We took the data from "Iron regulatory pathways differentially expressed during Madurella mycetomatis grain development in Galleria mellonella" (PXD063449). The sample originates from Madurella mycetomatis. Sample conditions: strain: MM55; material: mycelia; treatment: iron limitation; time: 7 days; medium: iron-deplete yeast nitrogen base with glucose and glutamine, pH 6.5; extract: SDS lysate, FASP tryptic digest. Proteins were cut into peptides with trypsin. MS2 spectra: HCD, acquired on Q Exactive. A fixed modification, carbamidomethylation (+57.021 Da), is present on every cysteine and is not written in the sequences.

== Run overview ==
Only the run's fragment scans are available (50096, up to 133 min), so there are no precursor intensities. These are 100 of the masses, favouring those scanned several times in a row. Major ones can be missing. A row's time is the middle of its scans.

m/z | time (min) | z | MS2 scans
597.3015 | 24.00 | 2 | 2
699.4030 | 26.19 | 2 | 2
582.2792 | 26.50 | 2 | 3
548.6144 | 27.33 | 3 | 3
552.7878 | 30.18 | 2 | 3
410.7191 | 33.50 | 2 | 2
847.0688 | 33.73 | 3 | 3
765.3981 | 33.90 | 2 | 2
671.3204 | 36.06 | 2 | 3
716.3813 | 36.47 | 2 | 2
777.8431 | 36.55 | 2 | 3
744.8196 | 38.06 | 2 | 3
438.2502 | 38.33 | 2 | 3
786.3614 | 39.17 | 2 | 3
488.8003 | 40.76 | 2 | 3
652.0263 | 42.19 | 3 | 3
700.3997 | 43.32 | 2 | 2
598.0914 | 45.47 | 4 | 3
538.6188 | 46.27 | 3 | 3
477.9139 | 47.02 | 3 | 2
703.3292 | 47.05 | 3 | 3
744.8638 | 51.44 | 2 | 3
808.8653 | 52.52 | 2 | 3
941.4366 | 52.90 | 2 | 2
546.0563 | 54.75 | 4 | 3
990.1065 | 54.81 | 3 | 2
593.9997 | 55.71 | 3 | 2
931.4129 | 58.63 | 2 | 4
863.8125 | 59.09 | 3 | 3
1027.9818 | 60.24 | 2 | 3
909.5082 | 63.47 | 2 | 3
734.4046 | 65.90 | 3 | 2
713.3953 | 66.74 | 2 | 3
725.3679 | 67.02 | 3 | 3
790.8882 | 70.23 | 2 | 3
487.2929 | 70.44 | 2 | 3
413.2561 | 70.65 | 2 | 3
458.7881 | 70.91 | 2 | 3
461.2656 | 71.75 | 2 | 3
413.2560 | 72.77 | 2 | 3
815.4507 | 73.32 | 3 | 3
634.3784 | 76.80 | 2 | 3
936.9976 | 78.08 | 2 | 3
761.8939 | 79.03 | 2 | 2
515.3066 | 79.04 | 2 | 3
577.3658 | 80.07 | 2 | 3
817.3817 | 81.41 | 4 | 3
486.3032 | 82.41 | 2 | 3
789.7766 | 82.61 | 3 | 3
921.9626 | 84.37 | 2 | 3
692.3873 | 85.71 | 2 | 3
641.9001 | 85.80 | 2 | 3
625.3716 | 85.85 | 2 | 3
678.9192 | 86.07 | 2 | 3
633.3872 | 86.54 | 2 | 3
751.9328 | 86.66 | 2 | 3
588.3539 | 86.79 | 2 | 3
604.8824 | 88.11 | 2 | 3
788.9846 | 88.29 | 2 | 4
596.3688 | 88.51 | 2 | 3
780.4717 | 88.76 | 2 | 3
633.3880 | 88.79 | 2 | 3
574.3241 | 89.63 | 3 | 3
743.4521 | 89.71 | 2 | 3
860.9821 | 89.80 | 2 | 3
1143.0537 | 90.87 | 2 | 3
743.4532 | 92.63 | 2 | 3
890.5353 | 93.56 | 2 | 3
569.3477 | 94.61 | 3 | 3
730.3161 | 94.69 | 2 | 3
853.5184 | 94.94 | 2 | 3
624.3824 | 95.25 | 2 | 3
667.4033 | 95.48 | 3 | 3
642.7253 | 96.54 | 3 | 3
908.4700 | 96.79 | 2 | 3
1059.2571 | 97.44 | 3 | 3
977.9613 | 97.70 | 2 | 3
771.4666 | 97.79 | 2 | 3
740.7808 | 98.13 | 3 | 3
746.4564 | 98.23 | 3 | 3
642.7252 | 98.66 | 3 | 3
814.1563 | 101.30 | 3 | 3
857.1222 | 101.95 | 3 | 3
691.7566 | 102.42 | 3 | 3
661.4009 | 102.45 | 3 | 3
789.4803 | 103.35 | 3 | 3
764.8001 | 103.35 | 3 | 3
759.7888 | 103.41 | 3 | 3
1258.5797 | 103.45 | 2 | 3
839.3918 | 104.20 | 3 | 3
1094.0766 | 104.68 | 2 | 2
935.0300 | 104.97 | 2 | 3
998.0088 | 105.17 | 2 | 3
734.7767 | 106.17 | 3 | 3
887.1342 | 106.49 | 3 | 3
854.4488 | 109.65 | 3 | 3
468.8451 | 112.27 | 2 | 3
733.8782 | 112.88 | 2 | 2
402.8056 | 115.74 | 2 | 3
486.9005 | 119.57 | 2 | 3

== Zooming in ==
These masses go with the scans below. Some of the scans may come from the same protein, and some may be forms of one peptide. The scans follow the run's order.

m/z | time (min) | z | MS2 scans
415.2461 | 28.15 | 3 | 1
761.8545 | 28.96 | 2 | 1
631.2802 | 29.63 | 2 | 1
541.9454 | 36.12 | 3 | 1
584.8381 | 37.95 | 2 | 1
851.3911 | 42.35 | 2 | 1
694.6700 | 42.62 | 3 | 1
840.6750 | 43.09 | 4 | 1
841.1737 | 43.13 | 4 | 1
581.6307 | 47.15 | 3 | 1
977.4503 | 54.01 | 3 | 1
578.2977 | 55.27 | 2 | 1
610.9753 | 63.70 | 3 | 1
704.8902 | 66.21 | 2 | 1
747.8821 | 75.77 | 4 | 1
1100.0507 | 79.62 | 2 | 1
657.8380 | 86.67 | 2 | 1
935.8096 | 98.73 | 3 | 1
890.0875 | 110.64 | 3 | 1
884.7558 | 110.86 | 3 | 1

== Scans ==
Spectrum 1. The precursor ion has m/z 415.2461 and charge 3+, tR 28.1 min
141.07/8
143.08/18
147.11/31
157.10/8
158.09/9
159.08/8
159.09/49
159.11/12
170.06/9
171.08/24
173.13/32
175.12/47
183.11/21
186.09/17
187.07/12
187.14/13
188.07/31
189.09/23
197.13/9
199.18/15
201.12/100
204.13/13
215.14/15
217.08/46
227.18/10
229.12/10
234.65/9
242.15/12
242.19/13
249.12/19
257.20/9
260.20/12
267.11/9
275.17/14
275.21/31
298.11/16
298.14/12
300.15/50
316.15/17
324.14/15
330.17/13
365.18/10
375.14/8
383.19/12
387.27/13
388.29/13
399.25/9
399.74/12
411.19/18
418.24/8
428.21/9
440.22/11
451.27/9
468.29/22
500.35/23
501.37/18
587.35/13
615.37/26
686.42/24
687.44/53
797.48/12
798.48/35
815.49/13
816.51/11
Peak annotations: b2 (201.12); y6 (687.44); internal-GEL (300.15); y7-17 (798.48); a2 (173.13); y1 (147.11); y2 (275.21); b2-18 (183.11); y4 (501.37); b3 (316.15); y7 (815.49); internal-TDL (330.17); y3 (388.29); y7-17^2 (399.74); b3-18 (298.14); y7-18 (797.48); y7-18^2 (399.25); y2-18 (257.20); internal-LQGE (428.21)
Proposed sequence: VTDLQGELLKK
Certainty: near certain
Source protein: Hsp90 chaperone protein kinase-targeting subunit (MMYC01_200273, A0A175WIM6)

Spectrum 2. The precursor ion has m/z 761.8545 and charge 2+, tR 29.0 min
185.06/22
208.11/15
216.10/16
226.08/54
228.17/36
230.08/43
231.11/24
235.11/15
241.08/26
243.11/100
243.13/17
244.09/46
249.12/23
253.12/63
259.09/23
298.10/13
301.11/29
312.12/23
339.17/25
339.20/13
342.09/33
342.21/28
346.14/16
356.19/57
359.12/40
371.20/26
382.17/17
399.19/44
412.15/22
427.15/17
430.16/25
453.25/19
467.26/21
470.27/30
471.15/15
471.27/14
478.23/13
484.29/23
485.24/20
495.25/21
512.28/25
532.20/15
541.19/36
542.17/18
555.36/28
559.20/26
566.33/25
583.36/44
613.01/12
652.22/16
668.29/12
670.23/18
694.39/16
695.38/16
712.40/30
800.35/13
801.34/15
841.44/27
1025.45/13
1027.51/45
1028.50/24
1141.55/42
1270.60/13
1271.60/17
Peak annotations: y2 (253.12); internal-NQI (356.19); b9 (1027.51); b5 (583.36); b10 (1141.55); internal-DNE (359.12); b2 (228.17); b4 (470.27); b6 (712.40); internal-ADN (301.11); a5 (555.36); b3 (342.21); b7 (841.44); internal-KNQ (371.20); b5-17 (566.33); internal-EADN (430.16); internal-KNQI (484.29); internal-NQIE (485.24); b4-17 (453.25); b11 M+1 (1271.60); b6-17 (695.38); b6-18 (694.39); y2-18 (235.11); b11 (1270.60)
Proposed sequence: VKNQIEEADNEFS
Certainty: near certain
Source protein: Vesicular-fusion protein sec17 (MMYC01_201408, A0A175WC63)

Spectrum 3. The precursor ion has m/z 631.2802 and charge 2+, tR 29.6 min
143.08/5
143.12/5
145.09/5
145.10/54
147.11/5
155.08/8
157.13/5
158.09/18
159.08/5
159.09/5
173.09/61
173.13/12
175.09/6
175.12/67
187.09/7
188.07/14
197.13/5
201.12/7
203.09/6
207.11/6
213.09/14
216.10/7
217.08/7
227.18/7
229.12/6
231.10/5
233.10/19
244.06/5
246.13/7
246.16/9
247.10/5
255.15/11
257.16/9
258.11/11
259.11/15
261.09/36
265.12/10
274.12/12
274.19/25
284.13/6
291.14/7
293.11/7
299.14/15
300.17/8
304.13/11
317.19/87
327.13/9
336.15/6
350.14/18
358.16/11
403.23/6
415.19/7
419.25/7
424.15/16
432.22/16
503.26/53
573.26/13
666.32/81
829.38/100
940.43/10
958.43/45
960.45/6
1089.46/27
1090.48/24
Peak annotations: y7 (829.38); y3 (317.19); y6 (666.32); y1 (175.12); b2 (173.09); a2 (145.10); y5 (503.26); y8 (958.43); internal-ME (261.09); y9 (1089.46); internal-ME-28 (233.10); y1-17 (158.09); internal-YAD (350.14); y4 (432.22); internal-MEY (424.15); internal-YY-28 (299.14); internal-ADA (258.11); b3 (304.13); internal-EY-28 (265.12); y2 (246.16); internal-YY (327.13); y3-17 (300.17); b2-18 (155.08); y7^2 (415.19); internal-EY (293.11); internal-AM-28 (175.09); internal-AM (203.09); internal-AA (143.08)
Proposed sequence: TAMEYYADAAR
Certainty: near certain
Source protein: Vesicular-fusion protein sec17 (MMYC01_201408, A0A175WC63)

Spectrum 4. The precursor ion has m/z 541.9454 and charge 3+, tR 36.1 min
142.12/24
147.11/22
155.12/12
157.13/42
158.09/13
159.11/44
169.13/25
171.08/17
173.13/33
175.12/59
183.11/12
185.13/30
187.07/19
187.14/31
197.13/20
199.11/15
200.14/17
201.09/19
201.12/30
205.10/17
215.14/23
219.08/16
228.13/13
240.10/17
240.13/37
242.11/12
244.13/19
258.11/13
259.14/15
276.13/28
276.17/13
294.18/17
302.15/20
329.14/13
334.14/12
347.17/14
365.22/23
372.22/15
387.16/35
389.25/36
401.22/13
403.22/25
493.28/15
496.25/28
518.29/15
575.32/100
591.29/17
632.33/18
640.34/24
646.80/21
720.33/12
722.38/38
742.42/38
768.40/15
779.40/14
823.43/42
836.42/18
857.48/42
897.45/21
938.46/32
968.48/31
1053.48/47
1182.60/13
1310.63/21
Peak annotations: y5 (575.32); y1 (175.12); y9 (1053.48); y7 (823.43); y6 (722.38); y3 (389.25); y8 (938.46); a2 (187.14); b2 (215.14); y11 (1310.63); b2-18 (197.13); y10^2 (591.29); y4 (518.29); y2-17 (259.14); y3-17 (372.22); y2 (276.17); y1-17 (158.09); internal-FGE (334.14)
Proposed sequence: LTVEKDDTFGELTR
Certainty: near certain
Source protein: Nuclear protein localization protein 4 (MMYC01_200507, A0A175WH13)

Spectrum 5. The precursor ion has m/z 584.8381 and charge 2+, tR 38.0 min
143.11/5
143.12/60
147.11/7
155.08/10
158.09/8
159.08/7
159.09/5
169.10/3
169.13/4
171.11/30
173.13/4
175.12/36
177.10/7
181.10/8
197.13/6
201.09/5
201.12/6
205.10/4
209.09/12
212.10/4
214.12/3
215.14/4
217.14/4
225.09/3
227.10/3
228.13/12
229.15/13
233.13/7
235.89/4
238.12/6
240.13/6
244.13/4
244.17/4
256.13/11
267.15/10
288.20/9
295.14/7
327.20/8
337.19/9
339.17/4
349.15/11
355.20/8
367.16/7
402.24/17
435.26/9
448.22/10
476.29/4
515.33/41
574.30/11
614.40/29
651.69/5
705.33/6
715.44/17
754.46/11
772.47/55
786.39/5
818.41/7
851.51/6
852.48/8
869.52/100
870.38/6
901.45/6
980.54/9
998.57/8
Peak annotations: y8 (869.52); a2 (143.12); y7 (772.47); y4 (515.33); y1 (175.12); b2 (171.11); y5 (614.40); y3 (402.24); y6 (715.44); internal-IN (228.13); internal-EP-18 (209.09); y7-18 (754.46); internal-PGT (256.13); internal-PG (155.08); y2 (288.20); y9-18 (980.54); y8^2 (435.26); y9 (998.57); y1-17 (158.09); internal-VIN (327.20); internal-PGTV (355.20); internal-GT (159.08); internal-PGT-18 (238.12); internal-TV (201.12); y8-18 (851.51); internal-TV-28 (173.13); internal-EP (227.10)
Proposed sequence: AVEPGTVINIR
Certainty: near certain
Source protein: Hsp90 chaperone protein kinase-targeting subunit (MMYC01_200273, A0A175WIM6)

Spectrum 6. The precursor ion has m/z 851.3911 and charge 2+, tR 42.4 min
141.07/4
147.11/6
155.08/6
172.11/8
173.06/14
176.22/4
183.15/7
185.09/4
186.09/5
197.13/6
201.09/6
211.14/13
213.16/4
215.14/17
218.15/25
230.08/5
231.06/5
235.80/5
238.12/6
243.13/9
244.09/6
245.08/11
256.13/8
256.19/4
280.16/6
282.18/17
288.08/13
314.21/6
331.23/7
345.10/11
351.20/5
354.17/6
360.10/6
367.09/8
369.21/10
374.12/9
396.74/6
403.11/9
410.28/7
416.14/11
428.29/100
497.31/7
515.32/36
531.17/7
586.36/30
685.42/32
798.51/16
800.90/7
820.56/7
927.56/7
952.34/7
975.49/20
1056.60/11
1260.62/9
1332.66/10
Peak annotations: y4 (428.29); y5 (515.32); y7 (685.42); y6 (586.36); y2 (218.15); internal-PLA (282.18); internal-EI-28 (215.14); y8 (798.51); internal-GD (173.06); internal-PL (211.14); internal-DGD (288.08); internal-GDGD (345.10); b5 (416.14); internal-DE (245.08); y10 (1056.60); internal-ASPL (369.21); internal-DEE (374.12); internal-EI (243.13); internal-DGDD (403.11); internal-ASP (256.13); y9 (927.56); y3 (331.23); internal-PL-28 (183.15); y5-18 (497.31); b6 (531.17); y4-18 (410.28); y1 (147.11); internal-DDE (360.10); b3 (244.09); internal-ASP-18 (238.12); y3-17 (314.21); internal-DD (231.06); internal-GDG (230.08); internal-IV (213.16); internal-SP (185.09)
Proposed sequence: AGDGDDDEEIVASPLAK
Certainty: near certain
Source protein: Hsp90 chaperone protein kinase-targeting subunit (MMYC01_200273, A0A175WIM6)

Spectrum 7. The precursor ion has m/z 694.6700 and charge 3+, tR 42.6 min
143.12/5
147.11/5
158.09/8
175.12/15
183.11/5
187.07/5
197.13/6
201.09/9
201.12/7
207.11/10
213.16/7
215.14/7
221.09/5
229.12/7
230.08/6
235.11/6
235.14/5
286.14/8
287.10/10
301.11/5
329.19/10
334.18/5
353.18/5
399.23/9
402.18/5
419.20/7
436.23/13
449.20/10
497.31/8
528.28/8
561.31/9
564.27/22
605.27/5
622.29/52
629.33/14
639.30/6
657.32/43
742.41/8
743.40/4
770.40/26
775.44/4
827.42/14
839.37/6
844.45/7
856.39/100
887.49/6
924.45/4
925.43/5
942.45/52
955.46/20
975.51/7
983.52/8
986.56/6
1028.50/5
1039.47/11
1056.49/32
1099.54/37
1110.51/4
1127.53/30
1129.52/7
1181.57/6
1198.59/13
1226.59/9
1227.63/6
Peak annotations: none
Proposed sequence: no reliable match

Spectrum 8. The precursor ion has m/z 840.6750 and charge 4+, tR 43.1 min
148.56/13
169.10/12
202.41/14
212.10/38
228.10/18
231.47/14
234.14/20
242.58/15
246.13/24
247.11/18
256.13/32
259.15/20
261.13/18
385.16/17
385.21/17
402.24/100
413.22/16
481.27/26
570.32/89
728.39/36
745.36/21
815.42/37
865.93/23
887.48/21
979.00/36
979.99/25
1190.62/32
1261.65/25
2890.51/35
Peak annotations: y4 (402.24); y6 (570.32); internal-NP (212.10); y9 (815.42); b19^2 (979.00); y8 (728.39); internal-SAP (256.13); y2 (234.14); y4-17 (385.21); internal-AP (169.10)
Proposed sequence: SKPSSSNSGSKEPTIELLNPNFSAASSAPAPASK as its M+1 isotope
Certainty: toss-up
Source protein: Hsp90 chaperone protein kinase-targeting subunit (MMYC01_200273, A0A175WIM6), if the peptide is right

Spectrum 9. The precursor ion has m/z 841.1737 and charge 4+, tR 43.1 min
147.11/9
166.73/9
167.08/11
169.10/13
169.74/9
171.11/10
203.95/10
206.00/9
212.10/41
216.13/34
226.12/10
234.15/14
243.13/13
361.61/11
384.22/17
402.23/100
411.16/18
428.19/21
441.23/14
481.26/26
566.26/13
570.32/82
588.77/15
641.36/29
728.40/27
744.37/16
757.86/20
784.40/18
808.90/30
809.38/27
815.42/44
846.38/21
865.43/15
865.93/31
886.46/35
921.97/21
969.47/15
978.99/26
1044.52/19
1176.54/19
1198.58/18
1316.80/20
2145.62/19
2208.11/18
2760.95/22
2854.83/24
Peak annotations: y4 (402.23); y6 (570.32); y9 (815.42); internal-NP (212.10); y10 (886.46); b2 (216.13); b17^2 M+1 (865.93); b16^2 (808.90); y7 (641.36); y8 (728.40); b19^2 (978.99); b18^2 (921.97); b12 (1176.54); y12 (1044.52); y4-18 (384.22); b15^2 (744.37); b12^2 (588.77); b17^2 (865.43); internal-EPTI (441.23); y2 (234.15); internal-AP (169.10); internal-IE (243.13); y1 (147.11)
Proposed sequence: SKPSSSNSGSKEPTIELLNPN[+0.9840]FSAASSAPAPASK as its M+2 isotope
Certainty: toss-up
Lower-ranked matches: SKPSSSNSGSKEPTIELLNPNFSAASSAPAPASK as its M+3 isotope [toss-up]
The 1 Da shift has two readings: isotope or deamidation.
Source protein: Hsp90 chaperone protein kinase-targeting subunit (MMYC01_200273, A0A175WIM6)

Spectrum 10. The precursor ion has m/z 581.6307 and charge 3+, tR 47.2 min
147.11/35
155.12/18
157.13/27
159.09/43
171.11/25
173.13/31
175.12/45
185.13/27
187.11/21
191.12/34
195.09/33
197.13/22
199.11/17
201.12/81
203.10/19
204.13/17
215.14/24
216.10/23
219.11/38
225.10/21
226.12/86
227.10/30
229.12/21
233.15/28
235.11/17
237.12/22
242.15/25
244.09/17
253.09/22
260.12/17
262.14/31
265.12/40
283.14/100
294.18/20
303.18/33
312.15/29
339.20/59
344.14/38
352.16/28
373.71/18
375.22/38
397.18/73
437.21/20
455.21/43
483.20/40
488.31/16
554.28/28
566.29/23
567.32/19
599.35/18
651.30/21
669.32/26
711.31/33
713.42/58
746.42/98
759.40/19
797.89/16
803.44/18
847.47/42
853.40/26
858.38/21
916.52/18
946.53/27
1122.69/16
Peak annotations: y6 (713.42); a4 (455.21); b4 (483.20); y3 (375.22); y1 (147.11); b6 (711.31); y2 (262.14); b7 (858.38); y5-17 (599.35); y14-17^2 (797.89); y4 (488.31)
Proposed sequence: MVDHVEFATPQIIDK
Certainty: very likely
Source protein: Nuclear protein localization protein 4 (MMYC01_200507, A0A175WH13)

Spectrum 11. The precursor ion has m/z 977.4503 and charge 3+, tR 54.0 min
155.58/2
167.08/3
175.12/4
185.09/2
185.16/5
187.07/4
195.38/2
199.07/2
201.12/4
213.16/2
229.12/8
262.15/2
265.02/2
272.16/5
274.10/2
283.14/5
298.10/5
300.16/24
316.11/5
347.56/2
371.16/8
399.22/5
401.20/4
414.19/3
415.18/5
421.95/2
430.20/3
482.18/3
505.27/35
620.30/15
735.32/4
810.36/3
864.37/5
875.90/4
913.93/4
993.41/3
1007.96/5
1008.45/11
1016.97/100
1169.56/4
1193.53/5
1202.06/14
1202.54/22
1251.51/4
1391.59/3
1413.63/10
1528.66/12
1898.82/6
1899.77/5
Peak annotations: y18^2 (1016.97); y5 (505.27); b3 (300.16); y6 (620.30); y22^2 (1202.06); y18-17^2 (1008.45); internal-DI (229.12); internal-PSAD (371.16); b4 (399.22); y22-17^2 (1193.53); internal-IV-28 (185.16); internal-PGQ (283.14); a3 (272.16); y18-18^2 (1007.96); y8 (864.37); internal-DI-28 (201.12); y7 (735.32); b2 (187.07); y11 (1251.51); y15^2 (875.90); y1 (175.12); y9 (993.41); internal-PS-18 (167.08); internal-IV (213.16); y2 (262.15); internal-PS (185.09); internal-SAD (274.10)
Proposed sequence: ADIVEPSADPGQMLVREEEEDDGSVSR
Certainty: near certain
Source protein: Nuclear protein localization protein 4 (MMYC01_200507, A0A175WH13)

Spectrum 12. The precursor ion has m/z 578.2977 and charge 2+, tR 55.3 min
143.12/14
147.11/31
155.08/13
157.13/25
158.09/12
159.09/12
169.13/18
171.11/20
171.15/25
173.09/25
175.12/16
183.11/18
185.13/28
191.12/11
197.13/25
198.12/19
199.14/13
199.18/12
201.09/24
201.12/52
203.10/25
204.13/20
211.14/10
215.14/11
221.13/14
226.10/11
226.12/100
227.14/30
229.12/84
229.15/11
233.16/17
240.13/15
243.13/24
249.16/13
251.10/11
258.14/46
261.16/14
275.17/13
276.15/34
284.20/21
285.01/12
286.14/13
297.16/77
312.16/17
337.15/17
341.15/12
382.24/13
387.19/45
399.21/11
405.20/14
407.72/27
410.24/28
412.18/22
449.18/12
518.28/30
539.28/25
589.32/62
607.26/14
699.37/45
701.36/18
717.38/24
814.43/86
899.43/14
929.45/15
Peak annotations: y7 (814.43); internal-PQA (297.16); y5 (589.32); y2-18 (258.14); y6-18 (699.37); y3-18 (387.19); y2 (276.15); y1 (147.11); b2 (227.14); y4 (518.28); internal-PQAL (410.24); y7^2 (407.72); internal-PQALE (539.28); y6 (717.38); internal-DPQA (412.18); y8 (929.45); y3 (405.20); a2 (199.14); internal-DPQ (341.15); y7-17^2 (399.21)
Proposed sequence: [+42.0106]-ALDPQALEEK
Certainty: near certain
Source protein: Vesicular-fusion protein sec17 (MMYC01_201408, A0A175WC63)

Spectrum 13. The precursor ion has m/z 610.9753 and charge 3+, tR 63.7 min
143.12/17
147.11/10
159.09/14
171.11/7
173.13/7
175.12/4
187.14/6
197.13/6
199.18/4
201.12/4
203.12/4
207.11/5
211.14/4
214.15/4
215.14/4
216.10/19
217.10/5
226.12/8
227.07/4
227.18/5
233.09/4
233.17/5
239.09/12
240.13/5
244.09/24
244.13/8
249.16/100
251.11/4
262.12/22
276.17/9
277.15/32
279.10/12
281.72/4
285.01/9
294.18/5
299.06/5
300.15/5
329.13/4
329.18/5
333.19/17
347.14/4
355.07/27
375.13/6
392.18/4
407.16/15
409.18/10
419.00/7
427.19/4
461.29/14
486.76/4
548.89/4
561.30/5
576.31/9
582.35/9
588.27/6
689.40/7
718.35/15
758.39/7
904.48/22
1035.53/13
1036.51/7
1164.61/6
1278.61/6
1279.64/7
Peak annotations: a2 (249.16); b2 (277.15); y7 (904.48); y2 (333.19); internal-YDQ (407.16); imm. W (159.09); y3 (461.29); y8 (1035.53); y1 (147.11); y4 (576.31); y5 (689.40); internal-DQM (375.13); y10 (1278.61); internal-SQL (329.18); internal-QMS-18 (329.13); internal-LYD (392.18); internal-QMS (347.14)
Proposed sequence: LYLYDQMSQLDKWK
Certainty: near certain
Source protein: Vesicular-fusion protein sec17 (MMYC01_201408, A0A175WC63)

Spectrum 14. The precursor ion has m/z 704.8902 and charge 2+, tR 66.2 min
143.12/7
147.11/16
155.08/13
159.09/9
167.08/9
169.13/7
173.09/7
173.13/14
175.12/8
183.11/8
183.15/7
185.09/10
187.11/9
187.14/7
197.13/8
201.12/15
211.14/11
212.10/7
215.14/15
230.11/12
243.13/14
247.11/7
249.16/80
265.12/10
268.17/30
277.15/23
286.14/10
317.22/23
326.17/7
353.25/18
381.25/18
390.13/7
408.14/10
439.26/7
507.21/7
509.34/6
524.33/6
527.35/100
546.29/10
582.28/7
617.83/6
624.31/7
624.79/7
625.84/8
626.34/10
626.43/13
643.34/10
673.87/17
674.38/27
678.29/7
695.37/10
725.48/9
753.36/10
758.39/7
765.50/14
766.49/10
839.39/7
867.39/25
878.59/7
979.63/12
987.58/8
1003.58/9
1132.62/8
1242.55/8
Peak annotations: y5 (527.35); a2 (249.16); internal-PLG (268.17); b2 (277.15); y3 (317.22); internal-PLGI (381.25); y1 (147.11); internal-EYD (408.14); y7 (725.48); y9 (1003.58); y10 (1132.62); internal-EYDV (507.21)
Proposed sequence: YLEYDVVPLGIK
Certainty: near certain
Source protein: Nuclear protein localization protein 4 (MMYC01_200507, A0A175WH13)

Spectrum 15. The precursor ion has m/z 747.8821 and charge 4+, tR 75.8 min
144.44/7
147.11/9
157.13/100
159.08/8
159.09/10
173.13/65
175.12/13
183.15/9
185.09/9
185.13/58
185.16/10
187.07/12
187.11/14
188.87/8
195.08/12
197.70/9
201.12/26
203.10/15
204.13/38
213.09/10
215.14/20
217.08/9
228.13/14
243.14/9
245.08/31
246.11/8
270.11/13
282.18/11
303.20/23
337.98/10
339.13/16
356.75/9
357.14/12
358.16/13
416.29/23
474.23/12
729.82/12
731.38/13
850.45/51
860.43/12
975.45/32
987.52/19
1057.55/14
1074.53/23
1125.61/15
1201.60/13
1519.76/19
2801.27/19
Peak annotations: a2 (157.13); b2 (185.13); y2 (204.13); y9 (975.45); y4 (416.29); y10 (1074.53); y3 (303.20); y18^2 (987.52); y2-17 (187.11); internal-LDE (358.16); y8 (860.43); y1 (147.11); internal-TGS (246.11)
Proposed sequence: ALETGSLDEVNKVLGEMKVDEAEDLVGK
Certainty: very likely
Source protein: Hsp90 chaperone protein kinase-targeting subunit (MMYC01_200273, A0A175WIM6)

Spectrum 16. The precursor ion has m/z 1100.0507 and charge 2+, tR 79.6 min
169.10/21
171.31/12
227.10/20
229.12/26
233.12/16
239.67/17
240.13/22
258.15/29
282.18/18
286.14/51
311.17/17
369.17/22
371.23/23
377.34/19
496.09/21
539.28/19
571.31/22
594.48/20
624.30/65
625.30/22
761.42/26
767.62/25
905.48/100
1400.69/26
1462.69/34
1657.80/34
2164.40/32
Peak annotations: y8 (905.48); y5 (624.30); b3 (286.14); b14 (1462.69); a3 (258.15); y12 (1400.69); internal-DI (229.12); internal-PA (169.10); b6-18 (539.28)
Proposed sequence: VADISALEGQYFPAIANYEK
Certainty: very likely
Source protein: Vesicular-fusion protein sec17 (MMYC01_201408, A0A175WC63)

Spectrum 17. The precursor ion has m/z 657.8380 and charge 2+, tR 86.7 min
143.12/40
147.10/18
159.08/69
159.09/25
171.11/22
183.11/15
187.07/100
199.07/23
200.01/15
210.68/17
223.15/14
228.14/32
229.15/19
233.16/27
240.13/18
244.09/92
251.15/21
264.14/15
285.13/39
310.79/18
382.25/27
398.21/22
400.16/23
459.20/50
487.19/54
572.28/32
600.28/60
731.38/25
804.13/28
Peak annotations: b2 (187.07); b3 (244.09); a2 (159.08); internal-SDFH (487.19); y3 (382.25); y6 (731.38); internal-DFH (400.16)
Proposed sequence: DAGLNISDFHLL
Certainty: likely
Source protein: Nuclear protein localization protein 4 (MMYC01_200507, A0A175WH13), if the peptide is right

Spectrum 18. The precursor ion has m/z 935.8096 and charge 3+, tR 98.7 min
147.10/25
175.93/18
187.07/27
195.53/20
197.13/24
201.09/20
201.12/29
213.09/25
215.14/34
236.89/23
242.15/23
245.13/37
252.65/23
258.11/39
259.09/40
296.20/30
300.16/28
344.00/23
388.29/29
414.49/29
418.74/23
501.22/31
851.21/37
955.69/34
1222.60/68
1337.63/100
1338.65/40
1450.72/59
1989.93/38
Peak annotations: y12 (1337.63); y11 (1222.60); y13 (1450.72); internal-GEA (258.11); internal-LEEE (501.22); y3 (388.29); b3 (300.16); internal-AGI (242.15)
Proposed sequence: LGEAGILSLEEEIIDATTEEGMDKLK as its M+1 isotope
Certainty: toss-up
Source protein: Hsp90 chaperone protein kinase-targeting subunit (MMYC01_200273, A0A175WIM6), if the peptide is right

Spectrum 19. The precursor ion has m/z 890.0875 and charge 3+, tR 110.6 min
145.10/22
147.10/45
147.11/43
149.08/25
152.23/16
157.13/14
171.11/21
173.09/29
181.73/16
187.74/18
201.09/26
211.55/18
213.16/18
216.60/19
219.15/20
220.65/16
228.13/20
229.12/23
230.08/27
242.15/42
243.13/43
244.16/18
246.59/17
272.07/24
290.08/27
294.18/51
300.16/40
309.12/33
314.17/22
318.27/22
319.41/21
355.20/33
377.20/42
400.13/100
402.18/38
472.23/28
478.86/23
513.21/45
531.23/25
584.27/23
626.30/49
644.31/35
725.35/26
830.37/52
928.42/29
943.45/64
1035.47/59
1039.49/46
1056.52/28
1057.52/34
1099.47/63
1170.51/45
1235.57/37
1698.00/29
Peak annotations: b3-18 (400.13); b8 (943.45); y9 (1099.47); y9-64 (1035.47); b7 (830.37); b5-18 (626.30); b9-17 (1039.49); y10 (1170.51); b4-18 (513.21); y1 (147.11); y3 (377.20); internal-LAD (300.16); internal-CQL (402.18); b5 (644.31); b9 M+1 (1057.52); y7 (928.42); b9 (1056.52); b2 (290.08); b2-18 (272.07); internal-IEA (314.17)
Proposed sequence: ECQLLADLIEAIEAGNQEM[+15.9949]FTEK
Certainty: very likely
Source protein: Vesicular-fusion protein sec17 (MMYC01_201408, A0A175WC63)

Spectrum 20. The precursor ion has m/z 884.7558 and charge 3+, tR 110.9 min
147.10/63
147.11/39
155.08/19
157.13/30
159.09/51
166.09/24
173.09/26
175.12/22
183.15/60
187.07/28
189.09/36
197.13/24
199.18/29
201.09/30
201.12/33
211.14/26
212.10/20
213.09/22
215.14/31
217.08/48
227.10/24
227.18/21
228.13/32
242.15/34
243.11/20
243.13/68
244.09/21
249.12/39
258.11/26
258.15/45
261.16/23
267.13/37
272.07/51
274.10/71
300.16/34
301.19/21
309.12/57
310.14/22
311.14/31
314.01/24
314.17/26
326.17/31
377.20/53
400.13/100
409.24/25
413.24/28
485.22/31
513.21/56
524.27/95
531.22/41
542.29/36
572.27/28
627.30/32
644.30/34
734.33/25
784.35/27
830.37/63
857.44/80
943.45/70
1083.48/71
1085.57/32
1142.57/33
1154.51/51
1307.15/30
Compared with scan 19, the neutral mass is about 16.00 Da lighter. Recurring here: that scan's b5, b7, b8, y1 and y3. Moved by the same mass: scan 19's y9 to 1083.48, y10 to 1154.51.
Peak annotations: b3-18 (400.13); y4 (524.27); y9 (1083.48); b8 (943.45); b7 (830.37); b4-18 (513.21); y3 (377.20); b2-18 (272.07); y10 (1154.51); y2-18 (258.15); b4 (531.22); y1 (147.11); b5 (644.30); internal-LAD (300.16); internal-LLAD (413.24); y6 (784.35); internal-IEA (314.17); internal-EAG (258.11)
Proposed sequence: ECQLLADLIEAIEAGNQEMFTEK
Certainty: very likely
Source protein: Vesicular-fusion protein sec17 (MMYC01_201408, A0A175WC63)

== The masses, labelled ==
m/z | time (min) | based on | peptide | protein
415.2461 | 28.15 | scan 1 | VTDLQGELLKK | Hsp90 chaperone protein kinase-targeting subunit (A0A175WIM6)
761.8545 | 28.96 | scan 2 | VKNQIEEADNEFS | Vesicular-fusion protein sec17 (A0A175WC63)
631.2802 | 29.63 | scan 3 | TAMEYYADAAR | Vesicular-fusion protein sec17 (A0A175WC63)
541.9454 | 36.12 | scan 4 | LTVEKDDTFGELTR | Nuclear protein localization protein 4 (A0A175WH13)
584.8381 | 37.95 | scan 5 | AVEPGTVINIR | Hsp90 chaperone protein kinase-targeting subunit (A0A175WIM6)
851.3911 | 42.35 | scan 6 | AGDGDDDEEIVASPLAK | Hsp90 chaperone protein kinase-targeting subunit (A0A175WIM6)
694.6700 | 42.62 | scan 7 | unknown | -
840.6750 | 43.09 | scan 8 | SKPSSSNSGSKEPTIELLNPNFSAASSAPAPASK as its M+1 isotope (uncertain) | Hsp90 chaperone protein kinase-targeting subunit (A0A175WIM6), if the peptide is right
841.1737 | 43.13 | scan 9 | SKPSSSNSGSKEPTIELLNPN[+0.9840]FSAASSAPAPASK as its M+2 isotope (uncertain) | Hsp90 chaperone protein kinase-targeting subunit (A0A175WIM6)
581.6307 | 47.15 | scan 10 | MVDHVEFATPQIIDK | Nuclear protein localization protein 4 (A0A175WH13)
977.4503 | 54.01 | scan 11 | ADIVEPSADPGQMLVREEEEDDGSVSR | Nuclear protein localization protein 4 (A0A175WH13)
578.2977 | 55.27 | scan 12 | [+42.0106]-ALDPQALEEK | Vesicular-fusion protein sec17 (A0A175WC63)
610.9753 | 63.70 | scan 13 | LYLYDQMSQLDKWK | Vesicular-fusion protein sec17 (A0A175WC63)
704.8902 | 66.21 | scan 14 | YLEYDVVPLGIK | Nuclear protein localization protein 4 (A0A175WH13)
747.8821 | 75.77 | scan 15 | ALETGSLDEVNKVLGEMKVDEAEDLVGK | Hsp90 chaperone protein kinase-targeting subunit (A0A175WIM6)
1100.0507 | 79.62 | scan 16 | VADISALEGQYFPAIANYEK | Vesicular-fusion protein sec17 (A0A175WC63)
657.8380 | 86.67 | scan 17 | DAGLNISDFHLL (uncertain) | Nuclear protein localization protein 4 (A0A175WH13), if the peptide is right
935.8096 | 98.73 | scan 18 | LGEAGILSLEEEIIDATTEEGMDKLK as its M+1 isotope (uncertain) | Hsp90 chaperone protein kinase-targeting subunit (A0A175WIM6), if the peptide is right
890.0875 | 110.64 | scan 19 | ECQLLADLIEAIEAGNQEM[+15.9949]FTEK | Vesicular-fusion protein sec17 (A0A175WC63)
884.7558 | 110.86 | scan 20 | ECQLLADLIEAIEAGNQEMFTEK | Vesicular-fusion protein sec17 (A0A175WC63)

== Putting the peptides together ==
- Scans 1, 5, 6, 9 and 15: 5 peptides of Hsp90 chaperone protein kinase-targeting subunit (MMYC01_200273, A0A175WIM6). These scans cover residues 164-174, 203-253, 381-391 and 419-446 of its 485 residues. Scans 8 and 18 may belong here too.
- Scans 2, 3, 12, 13, 16, 19 and 20: 6 peptides of Vesicular-fusion protein sec17 (MMYC01_201408, A0A175WC63). These scans cover residues 2-11, 136-146, 164-183, 237-273 and 280-292 of its 292 residues.
- Scans 4, 10, 11 and 14: 4 peptides of Nuclear protein localization protein 4 (MMYC01_200507, A0A175WH13). These scans cover residues 14-27, 260-274, 294-305 and 435-461 of its 657 residues. Scan 17 may belong here too.